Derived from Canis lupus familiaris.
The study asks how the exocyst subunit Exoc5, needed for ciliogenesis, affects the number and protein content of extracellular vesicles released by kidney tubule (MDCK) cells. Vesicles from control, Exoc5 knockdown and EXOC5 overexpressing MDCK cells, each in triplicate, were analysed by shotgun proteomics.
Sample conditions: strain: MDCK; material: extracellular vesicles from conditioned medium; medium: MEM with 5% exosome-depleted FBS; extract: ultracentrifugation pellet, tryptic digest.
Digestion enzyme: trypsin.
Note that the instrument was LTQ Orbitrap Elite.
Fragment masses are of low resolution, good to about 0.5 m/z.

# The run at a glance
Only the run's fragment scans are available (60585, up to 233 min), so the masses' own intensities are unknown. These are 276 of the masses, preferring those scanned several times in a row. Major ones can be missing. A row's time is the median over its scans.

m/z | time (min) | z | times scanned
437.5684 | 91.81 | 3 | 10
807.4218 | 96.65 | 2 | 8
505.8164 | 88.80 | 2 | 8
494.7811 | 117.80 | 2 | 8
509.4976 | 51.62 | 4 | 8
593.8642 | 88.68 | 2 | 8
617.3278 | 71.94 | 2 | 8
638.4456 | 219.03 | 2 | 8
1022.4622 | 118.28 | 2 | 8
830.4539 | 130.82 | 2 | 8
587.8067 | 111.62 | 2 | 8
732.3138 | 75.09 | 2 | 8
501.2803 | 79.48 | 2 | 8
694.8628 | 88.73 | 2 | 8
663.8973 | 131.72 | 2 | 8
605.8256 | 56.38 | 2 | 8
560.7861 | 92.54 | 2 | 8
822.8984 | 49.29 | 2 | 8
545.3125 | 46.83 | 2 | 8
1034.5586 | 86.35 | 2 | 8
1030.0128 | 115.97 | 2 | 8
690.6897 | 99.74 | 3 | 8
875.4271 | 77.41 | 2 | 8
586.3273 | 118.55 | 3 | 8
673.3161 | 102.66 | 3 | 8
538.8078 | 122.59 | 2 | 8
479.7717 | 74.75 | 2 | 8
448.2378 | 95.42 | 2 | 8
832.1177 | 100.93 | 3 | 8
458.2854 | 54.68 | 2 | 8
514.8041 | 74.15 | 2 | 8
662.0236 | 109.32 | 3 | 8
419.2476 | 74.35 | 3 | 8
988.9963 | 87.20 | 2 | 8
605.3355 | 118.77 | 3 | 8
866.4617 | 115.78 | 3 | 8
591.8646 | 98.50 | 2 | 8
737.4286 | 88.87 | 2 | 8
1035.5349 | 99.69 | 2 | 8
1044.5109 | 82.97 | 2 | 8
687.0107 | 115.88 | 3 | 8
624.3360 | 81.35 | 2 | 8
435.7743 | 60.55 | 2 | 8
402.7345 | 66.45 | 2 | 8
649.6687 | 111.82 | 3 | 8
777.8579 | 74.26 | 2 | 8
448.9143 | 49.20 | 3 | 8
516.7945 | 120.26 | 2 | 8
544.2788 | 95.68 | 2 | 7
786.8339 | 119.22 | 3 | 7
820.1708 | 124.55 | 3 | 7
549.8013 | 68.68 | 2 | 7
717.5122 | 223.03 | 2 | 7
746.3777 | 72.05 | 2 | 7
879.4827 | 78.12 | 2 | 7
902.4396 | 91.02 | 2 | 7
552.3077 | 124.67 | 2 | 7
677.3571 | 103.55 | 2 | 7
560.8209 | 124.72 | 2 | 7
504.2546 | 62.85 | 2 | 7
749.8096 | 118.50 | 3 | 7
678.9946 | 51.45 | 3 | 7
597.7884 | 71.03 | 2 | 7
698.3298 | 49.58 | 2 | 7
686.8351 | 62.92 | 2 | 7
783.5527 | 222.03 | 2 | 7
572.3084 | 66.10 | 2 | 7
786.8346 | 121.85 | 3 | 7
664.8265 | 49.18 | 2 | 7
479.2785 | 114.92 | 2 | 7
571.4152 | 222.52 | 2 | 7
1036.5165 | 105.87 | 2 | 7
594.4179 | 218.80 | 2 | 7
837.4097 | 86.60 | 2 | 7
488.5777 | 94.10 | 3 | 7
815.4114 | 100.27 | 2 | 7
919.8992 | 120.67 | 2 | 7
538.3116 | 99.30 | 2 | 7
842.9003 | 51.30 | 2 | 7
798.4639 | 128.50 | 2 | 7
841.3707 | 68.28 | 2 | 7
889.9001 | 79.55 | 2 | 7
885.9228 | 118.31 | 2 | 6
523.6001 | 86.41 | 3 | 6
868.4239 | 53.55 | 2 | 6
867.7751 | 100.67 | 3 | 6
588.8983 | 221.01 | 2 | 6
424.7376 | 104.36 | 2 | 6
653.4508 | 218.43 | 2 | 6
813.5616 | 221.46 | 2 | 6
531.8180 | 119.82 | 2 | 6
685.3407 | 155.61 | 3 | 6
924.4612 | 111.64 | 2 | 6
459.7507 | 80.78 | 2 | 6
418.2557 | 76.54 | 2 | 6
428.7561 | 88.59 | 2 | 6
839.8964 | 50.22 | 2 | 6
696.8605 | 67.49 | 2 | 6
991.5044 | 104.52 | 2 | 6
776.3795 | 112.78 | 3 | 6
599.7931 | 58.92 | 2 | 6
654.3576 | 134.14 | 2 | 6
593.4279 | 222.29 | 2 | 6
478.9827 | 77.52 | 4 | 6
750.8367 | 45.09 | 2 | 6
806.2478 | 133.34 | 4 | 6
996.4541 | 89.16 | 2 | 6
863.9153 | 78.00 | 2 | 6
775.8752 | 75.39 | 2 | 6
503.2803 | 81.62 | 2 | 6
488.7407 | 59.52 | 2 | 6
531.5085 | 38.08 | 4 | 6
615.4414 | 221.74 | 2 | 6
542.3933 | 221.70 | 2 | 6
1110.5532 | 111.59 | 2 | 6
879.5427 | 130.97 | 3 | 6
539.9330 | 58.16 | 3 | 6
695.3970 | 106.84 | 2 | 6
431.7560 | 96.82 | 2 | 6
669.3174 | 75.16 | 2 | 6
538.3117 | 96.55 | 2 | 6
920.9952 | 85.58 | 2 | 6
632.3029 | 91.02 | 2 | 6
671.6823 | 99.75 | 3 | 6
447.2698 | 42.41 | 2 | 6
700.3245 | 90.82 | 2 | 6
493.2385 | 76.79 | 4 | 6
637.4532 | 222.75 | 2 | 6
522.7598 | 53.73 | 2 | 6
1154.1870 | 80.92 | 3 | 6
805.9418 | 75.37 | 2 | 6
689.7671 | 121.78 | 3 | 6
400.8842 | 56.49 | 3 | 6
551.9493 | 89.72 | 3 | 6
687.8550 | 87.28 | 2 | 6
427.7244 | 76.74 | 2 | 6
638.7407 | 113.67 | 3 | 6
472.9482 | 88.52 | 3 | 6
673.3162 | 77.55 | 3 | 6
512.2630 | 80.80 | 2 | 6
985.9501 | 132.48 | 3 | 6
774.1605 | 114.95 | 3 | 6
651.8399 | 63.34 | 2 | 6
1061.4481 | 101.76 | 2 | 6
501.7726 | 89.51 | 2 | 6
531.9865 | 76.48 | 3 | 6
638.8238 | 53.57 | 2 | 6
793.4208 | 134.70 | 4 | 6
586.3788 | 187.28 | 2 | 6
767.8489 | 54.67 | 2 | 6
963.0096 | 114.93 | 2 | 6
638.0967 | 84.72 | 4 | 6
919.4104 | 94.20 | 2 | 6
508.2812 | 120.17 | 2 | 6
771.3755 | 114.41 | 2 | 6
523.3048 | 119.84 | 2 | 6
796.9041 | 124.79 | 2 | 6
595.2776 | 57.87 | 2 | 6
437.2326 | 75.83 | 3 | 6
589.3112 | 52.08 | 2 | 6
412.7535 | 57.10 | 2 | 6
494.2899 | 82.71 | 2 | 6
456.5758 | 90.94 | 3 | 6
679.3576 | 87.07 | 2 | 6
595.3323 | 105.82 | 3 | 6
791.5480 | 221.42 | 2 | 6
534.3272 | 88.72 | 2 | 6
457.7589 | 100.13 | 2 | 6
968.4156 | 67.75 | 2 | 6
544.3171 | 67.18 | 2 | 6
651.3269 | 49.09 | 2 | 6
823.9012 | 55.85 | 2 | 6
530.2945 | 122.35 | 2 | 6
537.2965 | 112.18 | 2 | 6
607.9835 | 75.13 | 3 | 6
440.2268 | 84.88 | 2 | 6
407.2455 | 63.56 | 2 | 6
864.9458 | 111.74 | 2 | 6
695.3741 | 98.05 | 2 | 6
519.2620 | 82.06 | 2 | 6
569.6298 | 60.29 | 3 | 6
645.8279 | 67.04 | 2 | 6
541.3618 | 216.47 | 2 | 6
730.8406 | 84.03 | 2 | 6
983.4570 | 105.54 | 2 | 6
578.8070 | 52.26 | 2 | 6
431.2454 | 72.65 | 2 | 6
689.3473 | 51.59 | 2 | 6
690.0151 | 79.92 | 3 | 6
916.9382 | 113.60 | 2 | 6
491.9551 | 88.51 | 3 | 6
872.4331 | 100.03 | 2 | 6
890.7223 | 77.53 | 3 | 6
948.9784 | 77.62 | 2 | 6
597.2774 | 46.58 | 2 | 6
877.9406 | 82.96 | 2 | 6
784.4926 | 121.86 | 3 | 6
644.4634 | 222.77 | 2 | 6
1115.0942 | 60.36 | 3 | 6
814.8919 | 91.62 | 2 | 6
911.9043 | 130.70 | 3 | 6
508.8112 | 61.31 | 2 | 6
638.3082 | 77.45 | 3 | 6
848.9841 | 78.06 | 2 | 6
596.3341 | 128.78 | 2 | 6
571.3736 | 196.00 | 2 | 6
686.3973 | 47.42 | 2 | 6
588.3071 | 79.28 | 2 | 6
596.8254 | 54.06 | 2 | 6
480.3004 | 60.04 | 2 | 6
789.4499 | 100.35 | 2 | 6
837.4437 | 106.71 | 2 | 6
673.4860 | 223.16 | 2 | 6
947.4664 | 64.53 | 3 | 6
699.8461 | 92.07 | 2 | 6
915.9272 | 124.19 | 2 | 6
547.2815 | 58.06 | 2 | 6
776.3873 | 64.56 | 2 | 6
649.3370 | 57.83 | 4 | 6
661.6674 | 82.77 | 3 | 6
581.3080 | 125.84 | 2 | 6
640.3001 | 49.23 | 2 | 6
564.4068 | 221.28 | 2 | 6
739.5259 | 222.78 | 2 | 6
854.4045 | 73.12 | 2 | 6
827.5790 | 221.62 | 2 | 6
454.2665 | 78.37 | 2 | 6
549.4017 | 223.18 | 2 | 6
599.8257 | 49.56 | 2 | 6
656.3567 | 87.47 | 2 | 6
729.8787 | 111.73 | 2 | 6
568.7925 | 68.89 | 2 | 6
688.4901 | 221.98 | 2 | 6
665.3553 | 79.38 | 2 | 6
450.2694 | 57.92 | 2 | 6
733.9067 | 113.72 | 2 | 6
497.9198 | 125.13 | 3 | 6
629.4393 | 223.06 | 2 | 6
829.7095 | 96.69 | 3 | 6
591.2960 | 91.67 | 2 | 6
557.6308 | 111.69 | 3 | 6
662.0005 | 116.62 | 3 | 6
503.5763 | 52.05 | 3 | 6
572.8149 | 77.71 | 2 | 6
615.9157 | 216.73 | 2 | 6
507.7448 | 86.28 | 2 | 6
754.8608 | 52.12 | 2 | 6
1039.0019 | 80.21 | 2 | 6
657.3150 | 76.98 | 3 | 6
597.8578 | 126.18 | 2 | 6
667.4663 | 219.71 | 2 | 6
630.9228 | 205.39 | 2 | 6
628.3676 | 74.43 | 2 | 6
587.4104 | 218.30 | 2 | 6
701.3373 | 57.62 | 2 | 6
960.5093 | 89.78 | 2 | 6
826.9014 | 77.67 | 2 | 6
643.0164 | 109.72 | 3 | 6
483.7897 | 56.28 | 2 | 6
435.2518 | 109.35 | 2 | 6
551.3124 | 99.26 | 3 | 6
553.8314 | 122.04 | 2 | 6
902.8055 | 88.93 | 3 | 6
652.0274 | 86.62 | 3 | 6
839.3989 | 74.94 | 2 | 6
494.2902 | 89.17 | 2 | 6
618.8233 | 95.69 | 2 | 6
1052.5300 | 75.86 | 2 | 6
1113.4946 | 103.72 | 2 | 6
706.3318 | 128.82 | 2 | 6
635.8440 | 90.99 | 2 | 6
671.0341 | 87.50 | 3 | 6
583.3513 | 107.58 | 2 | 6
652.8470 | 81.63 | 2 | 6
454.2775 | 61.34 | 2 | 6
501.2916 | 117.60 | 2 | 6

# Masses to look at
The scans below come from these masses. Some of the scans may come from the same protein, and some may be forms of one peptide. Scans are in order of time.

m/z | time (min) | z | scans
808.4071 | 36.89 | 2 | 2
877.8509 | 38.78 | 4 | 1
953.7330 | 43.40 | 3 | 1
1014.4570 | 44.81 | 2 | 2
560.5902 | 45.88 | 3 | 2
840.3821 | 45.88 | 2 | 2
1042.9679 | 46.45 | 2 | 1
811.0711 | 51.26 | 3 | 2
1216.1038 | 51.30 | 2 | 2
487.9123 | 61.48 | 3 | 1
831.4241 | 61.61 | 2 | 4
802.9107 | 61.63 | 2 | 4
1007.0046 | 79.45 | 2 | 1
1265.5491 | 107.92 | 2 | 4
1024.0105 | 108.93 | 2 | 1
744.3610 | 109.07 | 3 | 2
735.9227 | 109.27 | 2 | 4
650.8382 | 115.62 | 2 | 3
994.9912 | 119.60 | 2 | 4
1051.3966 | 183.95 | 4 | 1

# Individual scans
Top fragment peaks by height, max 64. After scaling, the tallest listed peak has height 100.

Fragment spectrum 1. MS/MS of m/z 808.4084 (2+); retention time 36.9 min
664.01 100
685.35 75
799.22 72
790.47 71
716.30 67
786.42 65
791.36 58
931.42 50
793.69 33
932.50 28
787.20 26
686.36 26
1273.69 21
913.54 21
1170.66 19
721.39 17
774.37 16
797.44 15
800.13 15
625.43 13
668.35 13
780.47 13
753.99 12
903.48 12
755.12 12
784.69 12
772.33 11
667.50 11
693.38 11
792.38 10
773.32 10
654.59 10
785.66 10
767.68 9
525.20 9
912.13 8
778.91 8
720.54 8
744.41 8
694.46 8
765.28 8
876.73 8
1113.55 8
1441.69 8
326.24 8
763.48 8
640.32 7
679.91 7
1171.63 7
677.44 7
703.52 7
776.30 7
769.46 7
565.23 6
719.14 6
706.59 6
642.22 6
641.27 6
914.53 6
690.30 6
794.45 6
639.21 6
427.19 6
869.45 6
Candidates:
* SSDRGTVVEPSGTPAR [99%]
Protein: InaD-like protein (PATJ, E2QYC9)
Interpreted peaks: 326.24 -> y3-17, 427.19 -> y4-17, 664.01 -> y13(2+), 667.50 -> y7-18, 668.35 -> y7-17, 685.35 -> y7 or b7-18, 703.52 -> b7, 721.39 -> y14(2+) or b15(2+), 797.44 -> y8-17, 799.22 -> precursor-18(2+), 903.48 -> a9, 913.54 -> y9, 931.42 -> b9, 932.50 -> b9 13C, 1113.55 -> y11, 1170.66 -> y12, 1171.63 -> y12 13C, 1273.69 -> b13

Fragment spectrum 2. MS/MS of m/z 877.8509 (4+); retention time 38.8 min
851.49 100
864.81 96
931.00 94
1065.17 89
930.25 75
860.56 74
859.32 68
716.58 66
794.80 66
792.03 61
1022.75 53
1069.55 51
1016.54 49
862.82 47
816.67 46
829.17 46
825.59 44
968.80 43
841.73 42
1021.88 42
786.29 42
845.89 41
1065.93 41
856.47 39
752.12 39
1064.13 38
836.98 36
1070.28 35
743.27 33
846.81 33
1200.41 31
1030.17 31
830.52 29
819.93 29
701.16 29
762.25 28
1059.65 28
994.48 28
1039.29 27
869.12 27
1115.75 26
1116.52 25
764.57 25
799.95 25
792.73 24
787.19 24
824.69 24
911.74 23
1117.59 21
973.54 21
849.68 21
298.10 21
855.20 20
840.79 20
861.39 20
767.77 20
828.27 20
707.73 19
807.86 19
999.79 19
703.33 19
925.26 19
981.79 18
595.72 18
Candidates:
* QWEC[Carbamidomethyl]DGENDC[Carbamidomethyl]HDQSDEAPKNPHC[Carbamidomethyl]TSPEHK with an M+1 precursor [95%]
Protein: Prolow-density lipoprotein receptor-related protein 1 (LRP1, A0A8C0S9N5)
Interpreted peaks: 298.10 -> b2-17, 701.16 -> b5-18, 716.58 -> b11(2+) or y12(2+), 816.67 -> y14(2+), 830.52 -> y21(3+), 911.74 -> y23(3+), 968.80 -> y25(3+), 981.79 -> y17(2+), 1039.29 -> y18(2+) or b17(2+), 1065.17 -> y27(3+)

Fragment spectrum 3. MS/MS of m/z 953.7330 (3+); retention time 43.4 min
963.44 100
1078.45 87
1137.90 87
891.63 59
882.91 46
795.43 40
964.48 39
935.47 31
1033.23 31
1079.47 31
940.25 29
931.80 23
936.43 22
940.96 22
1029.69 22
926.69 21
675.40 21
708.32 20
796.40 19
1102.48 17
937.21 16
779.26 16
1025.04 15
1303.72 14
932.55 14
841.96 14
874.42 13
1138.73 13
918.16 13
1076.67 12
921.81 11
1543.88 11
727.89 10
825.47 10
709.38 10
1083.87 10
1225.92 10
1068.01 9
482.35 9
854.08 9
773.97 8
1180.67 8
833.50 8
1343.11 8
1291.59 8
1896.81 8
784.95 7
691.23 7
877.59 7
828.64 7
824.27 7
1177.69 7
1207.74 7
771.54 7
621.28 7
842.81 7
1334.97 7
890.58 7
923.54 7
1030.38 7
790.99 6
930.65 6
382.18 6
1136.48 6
Candidates:
* GPVRPC[Carbamidomethyl]QPC[Carbamidomethyl]QC[Carbamidomethyl]NNNVDPSASGNC[Carbamidomethyl]DR [99%]
Protein: Laminin subunit gamma-2 (LAMC2, A0A8C0M822)
Interpreted peaks: 482.35 -> y9(2+), 621.28 -> y5, 691.23 -> y6-17, 708.32 -> y6, 709.38 -> y6 13C, 727.89 -> b12(2+), 779.26 -> y7, 784.95 -> b13(2+), 795.43 -> b7, 796.40 -> b7 13C, 841.96 -> b14(2+), 874.42 -> b8-18, 891.63 -> b15(2+), 963.44 -> y9, 964.48 -> y9 13C, 1033.23 -> y18(2+), 1076.67 -> b19(2+), 1078.45 -> y10, 1079.47 -> y10 13C, 1180.67 -> b10, 1225.92 -> y21(2+), 1291.59 -> y12, 1303.72 -> y22(2+), 1343.11 -> b24(2+), 1896.81 -> b16

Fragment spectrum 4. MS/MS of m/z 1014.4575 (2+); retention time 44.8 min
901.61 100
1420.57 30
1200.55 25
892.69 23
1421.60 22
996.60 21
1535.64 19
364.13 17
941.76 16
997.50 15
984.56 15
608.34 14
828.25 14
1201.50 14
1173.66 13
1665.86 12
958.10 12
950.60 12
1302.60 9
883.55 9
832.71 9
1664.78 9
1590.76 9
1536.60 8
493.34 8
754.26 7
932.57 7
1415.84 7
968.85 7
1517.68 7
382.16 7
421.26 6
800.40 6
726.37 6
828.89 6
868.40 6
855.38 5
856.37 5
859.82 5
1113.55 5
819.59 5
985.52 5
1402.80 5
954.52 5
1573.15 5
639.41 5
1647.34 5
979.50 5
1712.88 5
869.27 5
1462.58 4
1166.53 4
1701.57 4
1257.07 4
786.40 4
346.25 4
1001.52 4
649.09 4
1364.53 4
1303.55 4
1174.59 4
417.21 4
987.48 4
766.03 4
Candidates:
* IIHEDGYSEEEC[Carbamidomethyl]KQYK [99%]
Protein: a variant or close relative of Guanine nucleotide-binding protein G(i) subunit alpha-2 (GNAI2, P38400)
Interpreted peaks: 346.25 -> b3-18, 364.13 -> b3, 421.26 -> y3-17, 493.34 -> b4, 608.34 -> b5, 726.37 -> y5, 800.40 -> a7, 828.25 -> b7, 832.71 -> y13(2+), 855.38 -> y6, 892.69 -> y14-18(2+), 901.61 -> y14(2+), 958.10 -> y15(2+), 984.56 -> y7, 985.52 -> y7 13C, 1113.55 -> y8, 1173.66 -> b10, 1174.59 -> b10 13C, 1200.55 -> y9, 1201.50 -> y9 13C, 1302.60 -> b11, 1303.55 -> b11 13C, 1420.57 -> y11, 1421.60 -> y11 13C, 1462.58 -> b12, 1517.68 -> y12-18, 1535.64 -> y12, 1536.60 -> y12 13C, 1590.76 -> b13, 1664.78 -> y13

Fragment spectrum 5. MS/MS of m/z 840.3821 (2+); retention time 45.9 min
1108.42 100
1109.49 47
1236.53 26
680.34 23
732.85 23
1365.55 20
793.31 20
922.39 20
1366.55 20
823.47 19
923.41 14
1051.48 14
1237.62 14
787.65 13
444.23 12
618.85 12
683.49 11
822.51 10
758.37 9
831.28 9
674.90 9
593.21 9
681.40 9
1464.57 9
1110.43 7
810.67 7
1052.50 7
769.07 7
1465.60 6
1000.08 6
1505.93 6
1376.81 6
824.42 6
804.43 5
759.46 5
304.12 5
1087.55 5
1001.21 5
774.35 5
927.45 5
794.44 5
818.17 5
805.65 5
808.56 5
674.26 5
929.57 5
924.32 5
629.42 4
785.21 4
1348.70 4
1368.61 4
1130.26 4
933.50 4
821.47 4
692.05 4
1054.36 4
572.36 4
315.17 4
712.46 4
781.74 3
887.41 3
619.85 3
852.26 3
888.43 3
Candidates:
* [Carbamidomethyl]-SAVEKGEELSC[Carbamidomethyl]EER [75%]
* anything else [25%]
Protein: Stratifin (SFN, A0A8C0N3J1), if the peptide is right
Interpreted peaks: 304.12 -> y2, 315.17 -> b3, 444.23 -> b4, 572.36 -> b5, 593.21 -> y4, 618.85 -> y10(2+), 629.42 -> b6, 680.34 -> y5, 681.40 -> y5 13C, 683.49 -> y11(2+), 732.85 -> y12(2+), 758.37 -> b7, 759.46 -> b7 13C, 793.31 -> y6, 794.44 -> y6 13C, 831.28 -> precursor-18(2+), 887.41 -> b8, 922.39 -> y7, 923.41 -> y7 13C, 1051.48 -> y8, 1052.50 -> y8 13C, 1087.55 -> b10, 1108.42 -> y9, 1109.49 -> y9 13C, 1236.53 -> y10, 1237.62 -> y10 13C, 1365.55 -> y11, 1366.55 -> y11 13C, 1464.57 -> y12, 1465.60 -> y12 13C

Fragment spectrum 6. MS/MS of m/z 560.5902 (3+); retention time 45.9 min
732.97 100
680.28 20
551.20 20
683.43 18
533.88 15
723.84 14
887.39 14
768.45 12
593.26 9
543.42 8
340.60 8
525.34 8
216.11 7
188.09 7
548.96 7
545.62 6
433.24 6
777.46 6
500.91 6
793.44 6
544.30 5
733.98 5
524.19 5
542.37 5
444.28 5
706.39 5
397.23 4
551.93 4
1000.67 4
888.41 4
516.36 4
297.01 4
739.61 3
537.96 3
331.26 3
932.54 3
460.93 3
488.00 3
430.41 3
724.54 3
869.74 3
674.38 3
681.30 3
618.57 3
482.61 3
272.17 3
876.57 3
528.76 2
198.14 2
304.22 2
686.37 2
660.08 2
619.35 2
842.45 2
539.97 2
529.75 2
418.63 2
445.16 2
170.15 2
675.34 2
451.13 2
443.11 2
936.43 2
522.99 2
Candidates:
* [Carbamidomethyl]-SAVEKGEELSC[Carbamidomethyl]EER [85%]
* anything else [15%]
Protein: Stratifin (SFN, A0A8C0N3J1)
Interpreted peaks: 188.09 -> a2, 198.14 -> b2-18, 216.11 -> b2, 304.22 -> y2, 397.23 -> y6(2+), 433.24 -> y3, 500.91 -> b9(2+), 593.26 -> y4, 680.28 -> y5, 681.30 -> y5 13C, 683.43 -> y11(2+), 723.84 -> y12-18(2+), 732.97 -> y12(2+), 768.45 -> y13(2+), 793.44 -> y6, 887.39 -> b8, 888.41 -> b8 13C

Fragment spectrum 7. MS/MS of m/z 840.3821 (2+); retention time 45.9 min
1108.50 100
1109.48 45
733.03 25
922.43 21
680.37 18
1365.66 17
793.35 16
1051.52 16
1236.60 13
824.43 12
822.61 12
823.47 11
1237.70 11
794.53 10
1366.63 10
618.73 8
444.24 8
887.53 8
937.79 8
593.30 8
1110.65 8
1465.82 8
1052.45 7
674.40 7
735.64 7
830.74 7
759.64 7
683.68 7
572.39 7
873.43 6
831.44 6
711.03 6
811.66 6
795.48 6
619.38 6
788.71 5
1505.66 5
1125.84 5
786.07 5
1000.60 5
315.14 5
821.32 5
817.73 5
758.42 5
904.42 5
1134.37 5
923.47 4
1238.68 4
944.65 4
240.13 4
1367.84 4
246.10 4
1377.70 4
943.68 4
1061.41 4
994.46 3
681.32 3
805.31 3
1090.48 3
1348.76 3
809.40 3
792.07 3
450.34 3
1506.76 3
Same neutral mass as scan 6, in a different charge state and at about the same time. The peaks in common include scan 6's b8, y4, y5, y6 and y12(2+).
Candidates:
* [Carbamidomethyl]-SAVEKGEELSC[Carbamidomethyl]EER [70%]
* anything else [30%]
Protein: Stratifin (SFN, A0A8C0N3J1), if the peptide is right
Interpreted peaks: 315.14 -> b3, 444.24 -> b4, 572.39 -> b5, 593.30 -> y4, 618.73 -> y10(2+), 680.37 -> y5, 681.32 -> y5 13C, 733.03 -> y12(2+), 758.42 -> b7, 793.35 -> y6, 794.53 -> y6 13C, 831.44 -> precursor-18(2+), 887.53 -> b8, 904.42 -> y7-18, 922.43 -> y7, 923.47 -> y7 13C, 1000.60 -> b9, 1051.52 -> y8, 1052.45 -> y8 13C, 1090.48 -> y9-18, 1108.50 -> y9, 1109.48 -> y9 13C, 1236.60 -> y10, 1237.70 -> y10 13C, 1365.66 -> y11, 1366.63 -> y11 13C, 1505.66 -> b13, 1506.76 -> b13 13C

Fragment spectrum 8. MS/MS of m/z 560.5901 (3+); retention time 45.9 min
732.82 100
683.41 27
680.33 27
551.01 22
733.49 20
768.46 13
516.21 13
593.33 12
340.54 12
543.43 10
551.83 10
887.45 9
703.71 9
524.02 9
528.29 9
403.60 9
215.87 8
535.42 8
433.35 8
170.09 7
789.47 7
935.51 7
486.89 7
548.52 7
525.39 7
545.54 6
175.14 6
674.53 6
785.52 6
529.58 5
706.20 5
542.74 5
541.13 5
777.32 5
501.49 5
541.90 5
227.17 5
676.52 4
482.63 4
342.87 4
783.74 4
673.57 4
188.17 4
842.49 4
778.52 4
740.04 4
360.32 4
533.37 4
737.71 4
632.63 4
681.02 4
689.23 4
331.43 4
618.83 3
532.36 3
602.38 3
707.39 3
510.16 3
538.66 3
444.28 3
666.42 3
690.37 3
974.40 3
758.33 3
Same precursor as scan 6 and at about the same time. Shared peaks include that scan's b8, y3, y4, y5, y11(2+), y12(2+) and y13(2+).
Candidates:
* [Carbamidomethyl]-SAVEKGEELSC[Carbamidomethyl]EER [85%]
* anything else [15%]
Protein: Stratifin (SFN, A0A8C0N3J1)
Interpreted peaks: 175.14 -> y1, 188.17 -> a2, 340.54 -> y5(2+), 433.35 -> y3, 593.33 -> y4, 618.83 -> y10(2+), 680.33 -> y5, 683.41 -> y11(2+), 732.82 -> y12(2+), 758.33 -> b7, 768.46 -> y13(2+), 887.45 -> b8

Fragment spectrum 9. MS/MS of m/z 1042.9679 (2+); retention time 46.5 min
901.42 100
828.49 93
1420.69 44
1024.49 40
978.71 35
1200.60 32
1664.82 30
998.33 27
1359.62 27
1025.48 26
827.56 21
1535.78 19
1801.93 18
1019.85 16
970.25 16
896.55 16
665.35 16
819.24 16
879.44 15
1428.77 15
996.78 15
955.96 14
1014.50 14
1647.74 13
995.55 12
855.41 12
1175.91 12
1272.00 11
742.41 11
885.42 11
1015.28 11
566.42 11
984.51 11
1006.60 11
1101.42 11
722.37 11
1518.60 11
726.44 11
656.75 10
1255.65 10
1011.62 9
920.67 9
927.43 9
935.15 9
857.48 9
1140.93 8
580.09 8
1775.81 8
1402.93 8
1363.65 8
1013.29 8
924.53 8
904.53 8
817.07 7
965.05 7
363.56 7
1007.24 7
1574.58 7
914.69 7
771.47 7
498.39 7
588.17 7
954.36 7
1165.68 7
Relative to scan 4, this peptide measures about 57.02 Da heavier. Shared peaks include that scan's y5, y6, y7, y9, y11, y12, y13 and y14(2+). Moved by the same mass: that scan's b5 to 665.35, b7 to 885.42, b11 to 1359.62, b13 to 1647.74.
Candidates:
* [Carbamidomethyl]-IIHEDGYSEEEC[Carbamidomethyl]KQYK [65%]
* anything else [35%]
Protein: a variant or close relative of Guanine nucleotide-binding protein G(i) subunit alpha-2 (GNAI2, P38400), if the peptide is right
Interpreted peaks: 566.42 -> y4, 665.35 -> b5, 722.37 -> b6, 726.44 -> y5, 855.41 -> y6, 857.48 -> a7, 885.42 -> b7, 901.42 -> y14(2+), 954.36 -> b8-18, 984.51 -> y7, 1101.42 -> b9, 1200.60 -> y9, 1359.62 -> b11, 1363.65 -> y10, 1420.69 -> y11, 1518.60 -> y12-17, 1535.78 -> y12, 1647.74 -> b13, 1664.82 -> y13, 1775.81 -> b14, 1801.93 -> y14

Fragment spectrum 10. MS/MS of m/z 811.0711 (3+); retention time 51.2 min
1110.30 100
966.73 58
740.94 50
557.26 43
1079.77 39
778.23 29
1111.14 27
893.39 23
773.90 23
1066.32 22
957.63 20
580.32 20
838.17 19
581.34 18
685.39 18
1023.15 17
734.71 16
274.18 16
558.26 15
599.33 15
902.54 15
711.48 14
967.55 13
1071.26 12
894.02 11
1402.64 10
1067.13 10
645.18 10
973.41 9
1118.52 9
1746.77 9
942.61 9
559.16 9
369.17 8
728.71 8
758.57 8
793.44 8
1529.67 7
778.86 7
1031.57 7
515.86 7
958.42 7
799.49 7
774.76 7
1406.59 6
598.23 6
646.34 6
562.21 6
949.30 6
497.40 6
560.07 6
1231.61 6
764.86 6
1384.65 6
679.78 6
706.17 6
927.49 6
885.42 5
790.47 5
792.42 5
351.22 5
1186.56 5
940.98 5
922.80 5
Candidates:
* VLSSIEQKGNEESSEEKGPEVR [99%]
Protein: Stratifin (SFN, A0A8C0N3J1)
Interpreted peaks: 274.18 -> y2, 369.17 -> b4-18, 497.40 -> y13(3+), 515.86 -> y9(2+), 557.26 -> y5, 558.26 -> y5 13C, 685.39 -> y6, 711.48 -> y19(3+), 764.86 -> y14-18(2+), 773.90 -> y14(2+), 778.23 -> y21(3+), 838.17 -> y15(2+), 885.42 -> b8, 893.39 -> y16-17(2+) or y16-18(2+), 942.61 -> b9, 957.63 -> b18-18(2+) or y17-18(2+), 966.73 -> y17(2+) or b18(2+), 1023.15 -> y18(2+), 1066.32 -> y19(2+), 1079.77 -> b20(2+), 1110.30 -> y20(2+), 1384.65 -> b13-17, 1529.67 -> y14-17, 1746.77 -> b16

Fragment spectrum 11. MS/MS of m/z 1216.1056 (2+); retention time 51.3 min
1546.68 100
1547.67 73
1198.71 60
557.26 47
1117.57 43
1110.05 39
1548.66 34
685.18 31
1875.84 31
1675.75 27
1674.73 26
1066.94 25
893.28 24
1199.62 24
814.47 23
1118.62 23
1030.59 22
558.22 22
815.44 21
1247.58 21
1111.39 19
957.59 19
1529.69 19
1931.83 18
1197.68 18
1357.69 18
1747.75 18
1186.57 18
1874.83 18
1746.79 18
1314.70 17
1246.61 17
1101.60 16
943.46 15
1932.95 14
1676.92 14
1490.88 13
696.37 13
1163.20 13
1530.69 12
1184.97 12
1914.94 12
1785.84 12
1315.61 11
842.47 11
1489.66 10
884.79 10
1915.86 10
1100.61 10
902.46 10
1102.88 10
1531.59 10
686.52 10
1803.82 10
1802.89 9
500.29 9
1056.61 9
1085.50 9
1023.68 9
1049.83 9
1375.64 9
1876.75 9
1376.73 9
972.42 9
Same neutral mass as scan 10, at another charge and at about the same time. The peaks in common include that scan's b16, y5, y6 and y20(2+).
Candidates:
* VLSSIEQKGNEESSEEKGPEVR [99%]
Protein: Stratifin (SFN, A0A8C0N3J1)
Interpreted peaks: 500.29 -> y4 or b5, 557.26 -> y5, 558.22 -> y5 13C, 685.18 -> y6, 814.47 -> y7, 943.46 -> y8, 957.59 -> y17-18(2+) or b18-18(2+), 1030.59 -> y9, 1056.61 -> b10, 1110.05 -> y20(2+), 1117.57 -> y10, 1118.62 -> y10 13C, 1246.61 -> y11, 1314.70 -> b12, 1315.61 -> b12 13C, 1375.64 -> y12, 1376.73 -> y12 13C, 1489.66 -> y13, 1546.68 -> y14, 1547.67 -> y14 13C, 1674.73 -> y15, 1675.75 -> y15 13C, 1746.79 -> b16, 1747.75 -> b16 13C, 1802.89 -> y16, 1803.82 -> y16 13C, 1874.83 -> b17, 1931.83 -> y17 or b18

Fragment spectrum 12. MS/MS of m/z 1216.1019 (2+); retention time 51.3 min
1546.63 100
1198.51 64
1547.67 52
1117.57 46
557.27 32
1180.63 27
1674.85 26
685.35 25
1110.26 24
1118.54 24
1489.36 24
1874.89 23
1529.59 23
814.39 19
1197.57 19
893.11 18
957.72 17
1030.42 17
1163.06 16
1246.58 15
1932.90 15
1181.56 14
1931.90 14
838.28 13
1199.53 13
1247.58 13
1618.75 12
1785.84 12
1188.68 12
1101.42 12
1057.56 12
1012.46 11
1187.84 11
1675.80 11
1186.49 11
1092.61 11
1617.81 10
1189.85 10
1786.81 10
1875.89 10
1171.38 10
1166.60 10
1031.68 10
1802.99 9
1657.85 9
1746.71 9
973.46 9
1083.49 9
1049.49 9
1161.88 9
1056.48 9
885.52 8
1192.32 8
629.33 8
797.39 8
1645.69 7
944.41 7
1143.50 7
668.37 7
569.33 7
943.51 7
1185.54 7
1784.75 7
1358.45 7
Same neutral mass as scan 10, in a different charge state and at about the same time. Recurring here: that scan's b8, b16, y5, y6 and y20(2+).
Candidates:
* VLSSIEQKGNEESSEEKGPEVR [99%]
Protein: Stratifin (SFN, A0A8C0N3J1)
Interpreted peaks: 557.27 -> y5, 629.33 -> b6, 668.37 -> y6-17, 685.35 -> y6, 797.39 -> y7-17, 814.39 -> y7, 885.52 -> b8, 943.51 -> y8, 1012.46 -> y9-18, 1030.42 -> y9, 1056.48 -> b10, 1110.26 -> y20(2+), 1117.57 -> y10, 1118.54 -> y10 13C, 1166.60 -> y21(2+), 1185.54 -> b11, 1246.58 -> y11, 1247.58 -> y11 13C, 1358.45 -> y12-17, 1546.63 -> y14, 1547.67 -> y14 13C, 1617.81 -> b15, 1674.85 -> y15, 1675.80 -> y15 13C, 1746.71 -> b16, 1784.75 -> y16-18, 1785.84 -> y16-17, 1786.81 -> y16-17 13C, 1874.89 -> b17, 1875.89 -> b17 13C, 1931.90 -> y17 or b18

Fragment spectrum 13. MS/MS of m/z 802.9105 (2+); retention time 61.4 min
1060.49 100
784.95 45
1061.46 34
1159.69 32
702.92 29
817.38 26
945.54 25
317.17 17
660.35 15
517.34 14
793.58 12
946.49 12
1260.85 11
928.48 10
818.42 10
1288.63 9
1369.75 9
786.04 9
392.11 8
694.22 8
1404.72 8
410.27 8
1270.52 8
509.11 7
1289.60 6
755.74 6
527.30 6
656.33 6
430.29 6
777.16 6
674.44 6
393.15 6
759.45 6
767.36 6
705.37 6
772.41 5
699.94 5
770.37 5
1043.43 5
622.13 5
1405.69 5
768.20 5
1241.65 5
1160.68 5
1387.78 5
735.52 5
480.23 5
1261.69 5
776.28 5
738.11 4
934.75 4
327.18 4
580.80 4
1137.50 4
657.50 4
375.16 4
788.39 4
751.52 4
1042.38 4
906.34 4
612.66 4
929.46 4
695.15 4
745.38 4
Candidates:
* SIGSTVDQGNESIVAK [99%]
Protein: Rac GTPase-activating protein 1 (A0A8C0TM32)
Interpreted peaks: 317.17 -> y3 or a4, 327.18 -> b4-18, 430.29 -> y4, 517.34 -> y5, 527.30 -> b6-18, 660.35 -> b7, 674.44 -> y13(2+), 702.92 -> y14(2+), 759.45 -> y15(2+), 770.37 -> b8-18, 788.39 -> b8, 817.38 -> y8, 818.42 -> y8 13C, 928.48 -> y9-17, 929.46 -> y9-17 13C, 945.54 -> y9, 946.49 -> y9 13C, 1043.43 -> y10-17, 1060.49 -> y10, 1061.46 -> y10 13C, 1159.69 -> y11, 1160.68 -> y11 13C, 1260.85 -> y12, 1261.69 -> y12 13C, 1270.52 -> b13-18, 1288.63 -> b13, 1289.60 -> b13 13C, 1369.75 -> b14-18, 1404.72 -> y14, 1405.69 -> y14 13C

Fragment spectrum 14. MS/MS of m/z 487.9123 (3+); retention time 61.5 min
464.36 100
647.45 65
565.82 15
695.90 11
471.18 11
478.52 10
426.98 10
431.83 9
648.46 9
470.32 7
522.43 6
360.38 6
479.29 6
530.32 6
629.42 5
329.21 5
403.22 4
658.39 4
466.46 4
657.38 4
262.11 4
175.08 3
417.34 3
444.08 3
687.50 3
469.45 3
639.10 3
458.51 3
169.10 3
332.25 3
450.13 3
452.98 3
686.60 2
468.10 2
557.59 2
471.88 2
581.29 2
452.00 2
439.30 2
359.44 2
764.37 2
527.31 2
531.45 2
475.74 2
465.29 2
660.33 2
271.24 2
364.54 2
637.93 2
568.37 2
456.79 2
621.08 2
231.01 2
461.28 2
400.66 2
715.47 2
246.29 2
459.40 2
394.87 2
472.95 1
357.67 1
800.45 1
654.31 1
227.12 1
Candidates:
* APYSTHFQLQNR [99%]
Protein: G protein-coupled receptor class C group 5 member A (GPRC5A, A0A8C0RLU4)
Interpreted peaks: 169.10 -> b2, 175.08 -> y1, 329.21 -> b6(2+), 332.25 -> b3, 417.34 -> y3, 464.36 -> y11(3+), 471.88 -> y7(2+), 522.43 -> y8(2+), 530.32 -> y4, 531.45 -> y4 13C, 565.82 -> y9(2+), 647.45 -> y10(2+), 657.38 -> b6, 658.39 -> y5, 695.90 -> y11(2+)

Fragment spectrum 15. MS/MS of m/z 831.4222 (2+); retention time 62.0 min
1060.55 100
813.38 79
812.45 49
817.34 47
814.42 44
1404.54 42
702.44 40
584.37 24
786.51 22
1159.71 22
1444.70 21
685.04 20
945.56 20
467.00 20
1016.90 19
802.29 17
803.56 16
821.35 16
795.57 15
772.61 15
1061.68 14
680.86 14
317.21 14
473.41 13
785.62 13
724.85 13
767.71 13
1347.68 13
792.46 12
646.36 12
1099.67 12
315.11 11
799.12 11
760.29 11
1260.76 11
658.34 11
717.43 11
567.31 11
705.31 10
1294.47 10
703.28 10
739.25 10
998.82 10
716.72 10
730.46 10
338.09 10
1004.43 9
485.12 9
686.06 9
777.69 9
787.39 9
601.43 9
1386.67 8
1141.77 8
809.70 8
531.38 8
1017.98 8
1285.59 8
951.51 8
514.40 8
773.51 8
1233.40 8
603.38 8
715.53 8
Relative to scan 13, this peptide measures about 57.02 Da heavier. Shared peaks include scan 13's y8, y9, y10, y11, y12 and y14. Moved by the same mass: scan 13's b7 to 717.43.
Candidates:
* [Carbamidomethyl]-SIGSTVDQGNESIVAK [60%]
* anything else [40%]
Protein: Rac GTPase-activating protein 1 (A0A8C0TM32), if the peptide is right
Interpreted peaks: 315.11 -> b3, 317.21 -> y3, 473.41 -> y9(2+), 485.12 -> b5-18, 584.37 -> b6-18, 646.36 -> y6, 717.43 -> b7, 760.29 -> y7, 817.34 -> y8, 945.56 -> y9, 1060.55 -> y10, 1061.68 -> y10 13C, 1159.71 -> y11, 1260.76 -> y12, 1347.68 -> y13, 1386.67 -> y14-18, 1404.54 -> y14, 1444.70 -> b14

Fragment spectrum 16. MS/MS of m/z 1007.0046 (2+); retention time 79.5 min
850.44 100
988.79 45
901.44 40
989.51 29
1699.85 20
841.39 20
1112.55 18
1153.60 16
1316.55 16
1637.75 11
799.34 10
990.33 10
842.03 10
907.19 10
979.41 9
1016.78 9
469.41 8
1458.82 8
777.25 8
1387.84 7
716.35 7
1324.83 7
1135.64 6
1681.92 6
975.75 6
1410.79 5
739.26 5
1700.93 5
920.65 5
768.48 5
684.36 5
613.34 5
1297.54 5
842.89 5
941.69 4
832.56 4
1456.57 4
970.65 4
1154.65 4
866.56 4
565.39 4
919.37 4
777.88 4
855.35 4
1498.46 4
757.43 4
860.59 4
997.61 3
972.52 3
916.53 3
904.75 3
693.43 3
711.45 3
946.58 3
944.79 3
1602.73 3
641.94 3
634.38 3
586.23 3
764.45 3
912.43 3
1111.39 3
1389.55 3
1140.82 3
Candidates:
* SIIPGSAAYHN[Deamidated]GQIQVNDK [99%]
Protein: InaD-like protein (PATJ, E2QYC9)
Interpreted peaks: 586.23 -> y5-17, 716.35 -> y6, 832.56 -> a9, 841.39 -> y16-18(2+), 850.44 -> y16(2+), 860.59 -> b9, 901.44 -> y8, 907.19 -> y17(2+), 979.41 -> b10-18, 997.61 -> b10, 1016.78 -> y9, 1112.55 -> b11, 1135.64 -> y10-18, 1153.60 -> y10, 1154.65 -> y10 13C, 1297.54 -> b13, 1316.55 -> y11, 1387.84 -> y12, 1410.79 -> b14, 1458.82 -> y13, 1602.73 -> y15, 1637.75 -> b16, 1681.92 -> y16-18, 1699.85 -> y16, 1700.93 -> y16 13C

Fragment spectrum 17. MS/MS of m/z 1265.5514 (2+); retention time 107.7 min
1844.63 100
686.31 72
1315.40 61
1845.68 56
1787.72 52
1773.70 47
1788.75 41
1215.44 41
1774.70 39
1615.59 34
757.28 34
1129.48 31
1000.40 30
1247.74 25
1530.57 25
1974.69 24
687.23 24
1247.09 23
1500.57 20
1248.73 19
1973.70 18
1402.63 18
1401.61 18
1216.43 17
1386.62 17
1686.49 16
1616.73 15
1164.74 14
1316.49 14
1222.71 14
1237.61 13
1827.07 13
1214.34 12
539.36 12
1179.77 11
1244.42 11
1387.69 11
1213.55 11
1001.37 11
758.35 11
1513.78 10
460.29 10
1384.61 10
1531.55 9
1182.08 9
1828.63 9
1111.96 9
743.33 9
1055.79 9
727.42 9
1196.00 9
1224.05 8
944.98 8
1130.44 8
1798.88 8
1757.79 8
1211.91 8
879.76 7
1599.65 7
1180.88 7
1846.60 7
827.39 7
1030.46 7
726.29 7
Candidates:
* DNLTLWTADNAGEEGGEAPEEPQS [99%]
Protein: Stratifin (SFN, A0A8C0N3J1)
Interpreted peaks: 460.29 -> y4, 539.36 -> b5-18, 686.31 -> y6, 687.23 -> y6 13C, 726.29 -> b6-17, 743.33 -> b6, 757.28 -> y7, 758.35 -> y7 13C, 827.39 -> b7-17, 1000.40 -> y10, 1001.37 -> y10 13C, 1030.46 -> b9, 1129.48 -> y11, 1130.44 -> y11 13C, 1215.44 -> b11, 1216.43 -> b11 13C, 1315.40 -> y13, 1316.49 -> y13 13C, 1384.61 -> b13-17, 1386.62 -> y14, 1387.69 -> y14 13C, 1401.61 -> b13, 1402.63 -> b13 13C, 1500.57 -> y15, 1530.57 -> b14, 1531.55 -> b14 13C, 1615.59 -> y16, 1616.73 -> y16 13C, 1686.49 -> y17, 1773.70 -> b17, 1774.70 -> b17 13C, 1787.72 -> y18, 1788.75 -> y18 13C, 1844.63 -> b18, 1845.68 -> b18 13C, 1973.70 -> y19, 1974.69 -> y19 13C

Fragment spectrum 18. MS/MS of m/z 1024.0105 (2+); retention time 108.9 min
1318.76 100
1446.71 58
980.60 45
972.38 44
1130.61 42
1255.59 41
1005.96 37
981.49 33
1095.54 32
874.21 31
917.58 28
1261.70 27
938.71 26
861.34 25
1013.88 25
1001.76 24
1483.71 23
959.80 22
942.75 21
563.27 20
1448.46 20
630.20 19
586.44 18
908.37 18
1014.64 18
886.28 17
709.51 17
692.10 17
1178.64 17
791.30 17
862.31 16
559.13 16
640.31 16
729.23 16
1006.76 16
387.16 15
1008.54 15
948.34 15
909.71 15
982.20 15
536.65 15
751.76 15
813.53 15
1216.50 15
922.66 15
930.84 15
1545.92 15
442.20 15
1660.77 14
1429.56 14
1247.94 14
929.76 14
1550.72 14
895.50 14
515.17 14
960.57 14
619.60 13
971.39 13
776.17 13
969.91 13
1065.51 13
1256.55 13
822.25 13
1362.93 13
Candidates:
* IGDTDVQGMTSEQVAQVLR [99%]
Protein: InaD-like protein (PATJ, E2QYC9)
Interpreted peaks: 387.16 -> b4 or y3, 515.17 -> y4 or y9(2+), 586.44 -> y5, 729.23 -> b7, 813.53 -> y7, 917.58 -> b9, 942.75 -> y8, 1130.61 -> y10, 1216.50 -> b12-18, 1261.70 -> y11, 1318.76 -> y12, 1446.71 -> y13, 1545.92 -> y14, 1660.77 -> b16 or y15

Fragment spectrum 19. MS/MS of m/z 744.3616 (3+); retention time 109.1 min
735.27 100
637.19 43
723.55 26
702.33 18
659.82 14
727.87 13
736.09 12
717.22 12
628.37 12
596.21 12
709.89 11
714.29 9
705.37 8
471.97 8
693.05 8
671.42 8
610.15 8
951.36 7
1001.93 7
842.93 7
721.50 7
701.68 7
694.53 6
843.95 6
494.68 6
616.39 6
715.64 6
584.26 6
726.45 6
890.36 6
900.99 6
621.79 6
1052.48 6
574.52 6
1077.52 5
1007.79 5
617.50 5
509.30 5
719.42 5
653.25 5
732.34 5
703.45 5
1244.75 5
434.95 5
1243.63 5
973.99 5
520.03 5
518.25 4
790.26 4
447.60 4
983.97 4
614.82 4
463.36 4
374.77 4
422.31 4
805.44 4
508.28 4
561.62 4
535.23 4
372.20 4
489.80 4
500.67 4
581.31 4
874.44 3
Candidates:
* [Carbamidomethyl]-ARSLAQQLSGEAAQSDAEADR [30%]
* anything else [70%]
Protein: Laminin subunit gamma-2 (LAMC2, A0A8C0M822), if the peptide is right
Interpreted peaks: 372.20 -> b3, 735.27 -> b14(2+), 973.99 -> y19(2+)

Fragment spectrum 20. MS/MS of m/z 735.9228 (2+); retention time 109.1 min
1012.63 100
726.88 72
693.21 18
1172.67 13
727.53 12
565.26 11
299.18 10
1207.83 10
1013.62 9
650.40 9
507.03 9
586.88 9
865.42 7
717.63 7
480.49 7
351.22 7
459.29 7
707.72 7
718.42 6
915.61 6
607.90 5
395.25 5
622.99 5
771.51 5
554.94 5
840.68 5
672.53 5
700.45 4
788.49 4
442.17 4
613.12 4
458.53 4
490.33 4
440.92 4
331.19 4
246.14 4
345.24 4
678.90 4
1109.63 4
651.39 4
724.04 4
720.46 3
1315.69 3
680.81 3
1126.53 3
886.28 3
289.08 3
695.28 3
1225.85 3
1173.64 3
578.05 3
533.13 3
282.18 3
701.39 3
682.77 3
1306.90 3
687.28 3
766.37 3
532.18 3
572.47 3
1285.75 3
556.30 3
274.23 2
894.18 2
Candidates:
* QGLC[Carbamidomethyl]PGSTVLLVVK [99%]
Protein: Ubiquitin-like protein ISG15 (ISG15, A0A8P0NKJ2)
Interpreted peaks: 246.14 -> y2, 282.18 -> b3-17, 299.18 -> b3, 345.24 -> y3, 442.17 -> b4-17, 459.29 -> b4, 507.03 -> y10(2+), 556.30 -> b5, 586.88 -> y11(2+), 700.45 -> b7, 726.88 -> precursor-18(2+), 771.51 -> y7, 915.61 -> y9, 1012.63 -> y10, 1013.62 -> y10 13C, 1109.63 -> b11-17, 1126.53 -> b11, 1172.67 -> y11, 1173.64 -> y11 13C, 1285.75 -> y12

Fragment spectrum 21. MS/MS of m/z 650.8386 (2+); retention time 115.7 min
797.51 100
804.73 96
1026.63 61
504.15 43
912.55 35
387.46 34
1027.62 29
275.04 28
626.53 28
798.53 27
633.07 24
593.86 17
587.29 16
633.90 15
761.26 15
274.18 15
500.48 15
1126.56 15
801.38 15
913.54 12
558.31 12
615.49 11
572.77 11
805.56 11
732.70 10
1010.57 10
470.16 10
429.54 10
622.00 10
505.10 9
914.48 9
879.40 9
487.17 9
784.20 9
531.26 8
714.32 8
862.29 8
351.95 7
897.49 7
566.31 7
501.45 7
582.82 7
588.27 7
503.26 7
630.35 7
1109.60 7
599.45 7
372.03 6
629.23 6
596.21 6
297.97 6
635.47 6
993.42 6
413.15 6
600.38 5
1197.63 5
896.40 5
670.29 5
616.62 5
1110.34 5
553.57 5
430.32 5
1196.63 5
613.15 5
Candidates:
* NC[Carbamidomethyl]NDPLSILVR [99%]
Protein: Ubiquitin-like protein ISG15 (ISG15, A0A8P0NKJ2)
Interpreted peaks: 274.18 -> y2, 275.04 -> b2, 372.03 -> b3-17, 387.46 -> y3, 487.17 -> b4-17, 500.48 -> y4, 504.15 -> b4, 505.10 -> b4 13C, 587.29 -> y5, 588.27 -> y5 13C, 593.86 -> y10(2+), 714.32 -> b6, 784.20 -> b7-17, 797.51 -> y7, 798.53 -> y7 13C, 801.38 -> b7, 896.40 -> b8-18, 897.49 -> b8-17, 912.55 -> y8, 913.54 -> y8 13C, 1026.63 -> y9, 1027.62 -> y9 13C, 1109.60 -> b10-17, 1126.56 -> b10

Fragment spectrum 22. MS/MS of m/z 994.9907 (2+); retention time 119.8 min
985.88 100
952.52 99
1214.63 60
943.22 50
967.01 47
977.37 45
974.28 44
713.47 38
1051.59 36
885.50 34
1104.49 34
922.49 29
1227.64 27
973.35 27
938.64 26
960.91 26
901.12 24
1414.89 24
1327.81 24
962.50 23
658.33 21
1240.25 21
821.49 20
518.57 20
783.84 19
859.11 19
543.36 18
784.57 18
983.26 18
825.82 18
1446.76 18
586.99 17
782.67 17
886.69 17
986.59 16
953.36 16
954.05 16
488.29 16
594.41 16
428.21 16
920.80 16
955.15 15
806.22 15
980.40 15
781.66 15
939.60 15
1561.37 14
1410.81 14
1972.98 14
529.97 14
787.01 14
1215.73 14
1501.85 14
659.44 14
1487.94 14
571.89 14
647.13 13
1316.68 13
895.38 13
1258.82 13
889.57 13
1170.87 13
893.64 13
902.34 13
Candidates:
* SPSTDSSLYETYGVELIK [99%]
Protein: InaD-like protein (PATJ, E2QYC9)
Interpreted peaks: 488.29 -> b5, 658.33 -> y6, 821.49 -> y7, 922.49 -> y8, 938.64 -> b9, 939.60 -> b9 13C, 985.88 -> precursor-18(2+), 1051.59 -> y9, 1214.63 -> y10, 1215.73 -> y10 13C, 1327.81 -> y11, 1414.89 -> y12, 1501.85 -> y13

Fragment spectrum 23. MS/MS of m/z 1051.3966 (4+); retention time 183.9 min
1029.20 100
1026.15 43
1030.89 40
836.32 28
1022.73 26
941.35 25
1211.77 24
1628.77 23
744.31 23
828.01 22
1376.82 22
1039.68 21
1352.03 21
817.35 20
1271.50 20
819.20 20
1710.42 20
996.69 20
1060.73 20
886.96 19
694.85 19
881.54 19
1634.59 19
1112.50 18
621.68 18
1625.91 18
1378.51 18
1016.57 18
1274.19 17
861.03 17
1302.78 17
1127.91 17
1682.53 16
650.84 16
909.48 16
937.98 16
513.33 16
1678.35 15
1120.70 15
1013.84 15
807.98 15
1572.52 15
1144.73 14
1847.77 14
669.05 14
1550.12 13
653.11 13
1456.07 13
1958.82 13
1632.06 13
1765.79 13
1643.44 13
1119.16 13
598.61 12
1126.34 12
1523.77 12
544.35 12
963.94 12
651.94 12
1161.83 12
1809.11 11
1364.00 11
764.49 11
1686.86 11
Candidates: not identified

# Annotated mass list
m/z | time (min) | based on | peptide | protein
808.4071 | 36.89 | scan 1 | SSDRGTVVEPSGTPAR | PATJ
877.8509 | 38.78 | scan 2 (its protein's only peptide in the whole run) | QWEC[Carbamidomethyl]DGENDC[Carbamidomethyl]HDQSDEAPKNPHC[Carbamidomethyl]TSPEHK with an M+1 precursor | LRP1 (rests on one peptide)
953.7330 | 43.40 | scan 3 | GPVRPC[Carbamidomethyl]QPC[Carbamidomethyl]QC[Carbamidomethyl]NNNVDPSASGNC[Carbamidomethyl]DR | LAMC2
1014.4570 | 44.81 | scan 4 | IIHEDGYSEEEC[Carbamidomethyl]KQYK | a variant or close relative of GNAI2
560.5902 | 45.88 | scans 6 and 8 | [Carbamidomethyl]-SAVEKGEELSC[Carbamidomethyl]EER | SFN
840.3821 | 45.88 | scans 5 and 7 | [Carbamidomethyl]-SAVEKGEELSC[Carbamidomethyl]EER (uncertain) | SFN, if the peptide is right
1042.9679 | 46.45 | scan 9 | [Carbamidomethyl]-IIHEDGYSEEEC[Carbamidomethyl]KQYK (uncertain) | a variant or close relative of GNAI2, if the peptide is right
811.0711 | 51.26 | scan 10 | VLSSIEQKGNEESSEEKGPEVR | SFN
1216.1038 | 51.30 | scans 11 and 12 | VLSSIEQKGNEESSEEKGPEVR | SFN
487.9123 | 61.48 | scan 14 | APYSTHFQLQNR | GPRC5A
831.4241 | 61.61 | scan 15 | [Carbamidomethyl]-SIGSTVDQGNESIVAK (uncertain) | Rac GTPase-activating protein 1 (A0A8C0TM32), if the peptide is right
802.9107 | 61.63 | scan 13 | SIGSTVDQGNESIVAK | Rac GTPase-activating protein 1 (A0A8C0TM32)
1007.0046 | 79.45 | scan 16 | SIIPGSAAYHN[Deamidated]GQIQVNDK | PATJ
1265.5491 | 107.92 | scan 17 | DNLTLWTADNAGEEGGEAPEEPQS | SFN
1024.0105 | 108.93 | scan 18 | IGDTDVQGMTSEQVAQVLR | PATJ
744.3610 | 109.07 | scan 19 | [Carbamidomethyl]-ARSLAQQLSGEAAQSDAEADR (only a guess) | LAMC2, if the peptide is right
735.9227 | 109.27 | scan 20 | QGLC[Carbamidomethyl]PGSTVLLVVK | ISG15
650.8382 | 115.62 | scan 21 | NC[Carbamidomethyl]NDPLSILVR | ISG15
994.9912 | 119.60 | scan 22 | SPSTDSSLYETYGVELIK | PATJ
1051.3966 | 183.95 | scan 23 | unassigned | -

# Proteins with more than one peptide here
- Scans 1, 16, 18 and 22: 4 peptides of InaD-like protein (PATJ, E2QYC9). These scans cover residues 296-314, 353-370, 399-417 and 464-479 of its 1828 residues.
- Scans 6, 8, 10, 11, 12 and 17: 3 peptides of Stratifin (SFN, A0A8C0N3J1). These scans cover residues 28-41, 61-82 and 225-248 of its 248 residues. Scans 5 and 7 may belong here too.
- Scans 20 and 21: 2 peptides of Ubiquitin-like protein ISG15 (ISG15, A0A8P0NKJ2). These scans cover residues 69-93 of its 174 residues.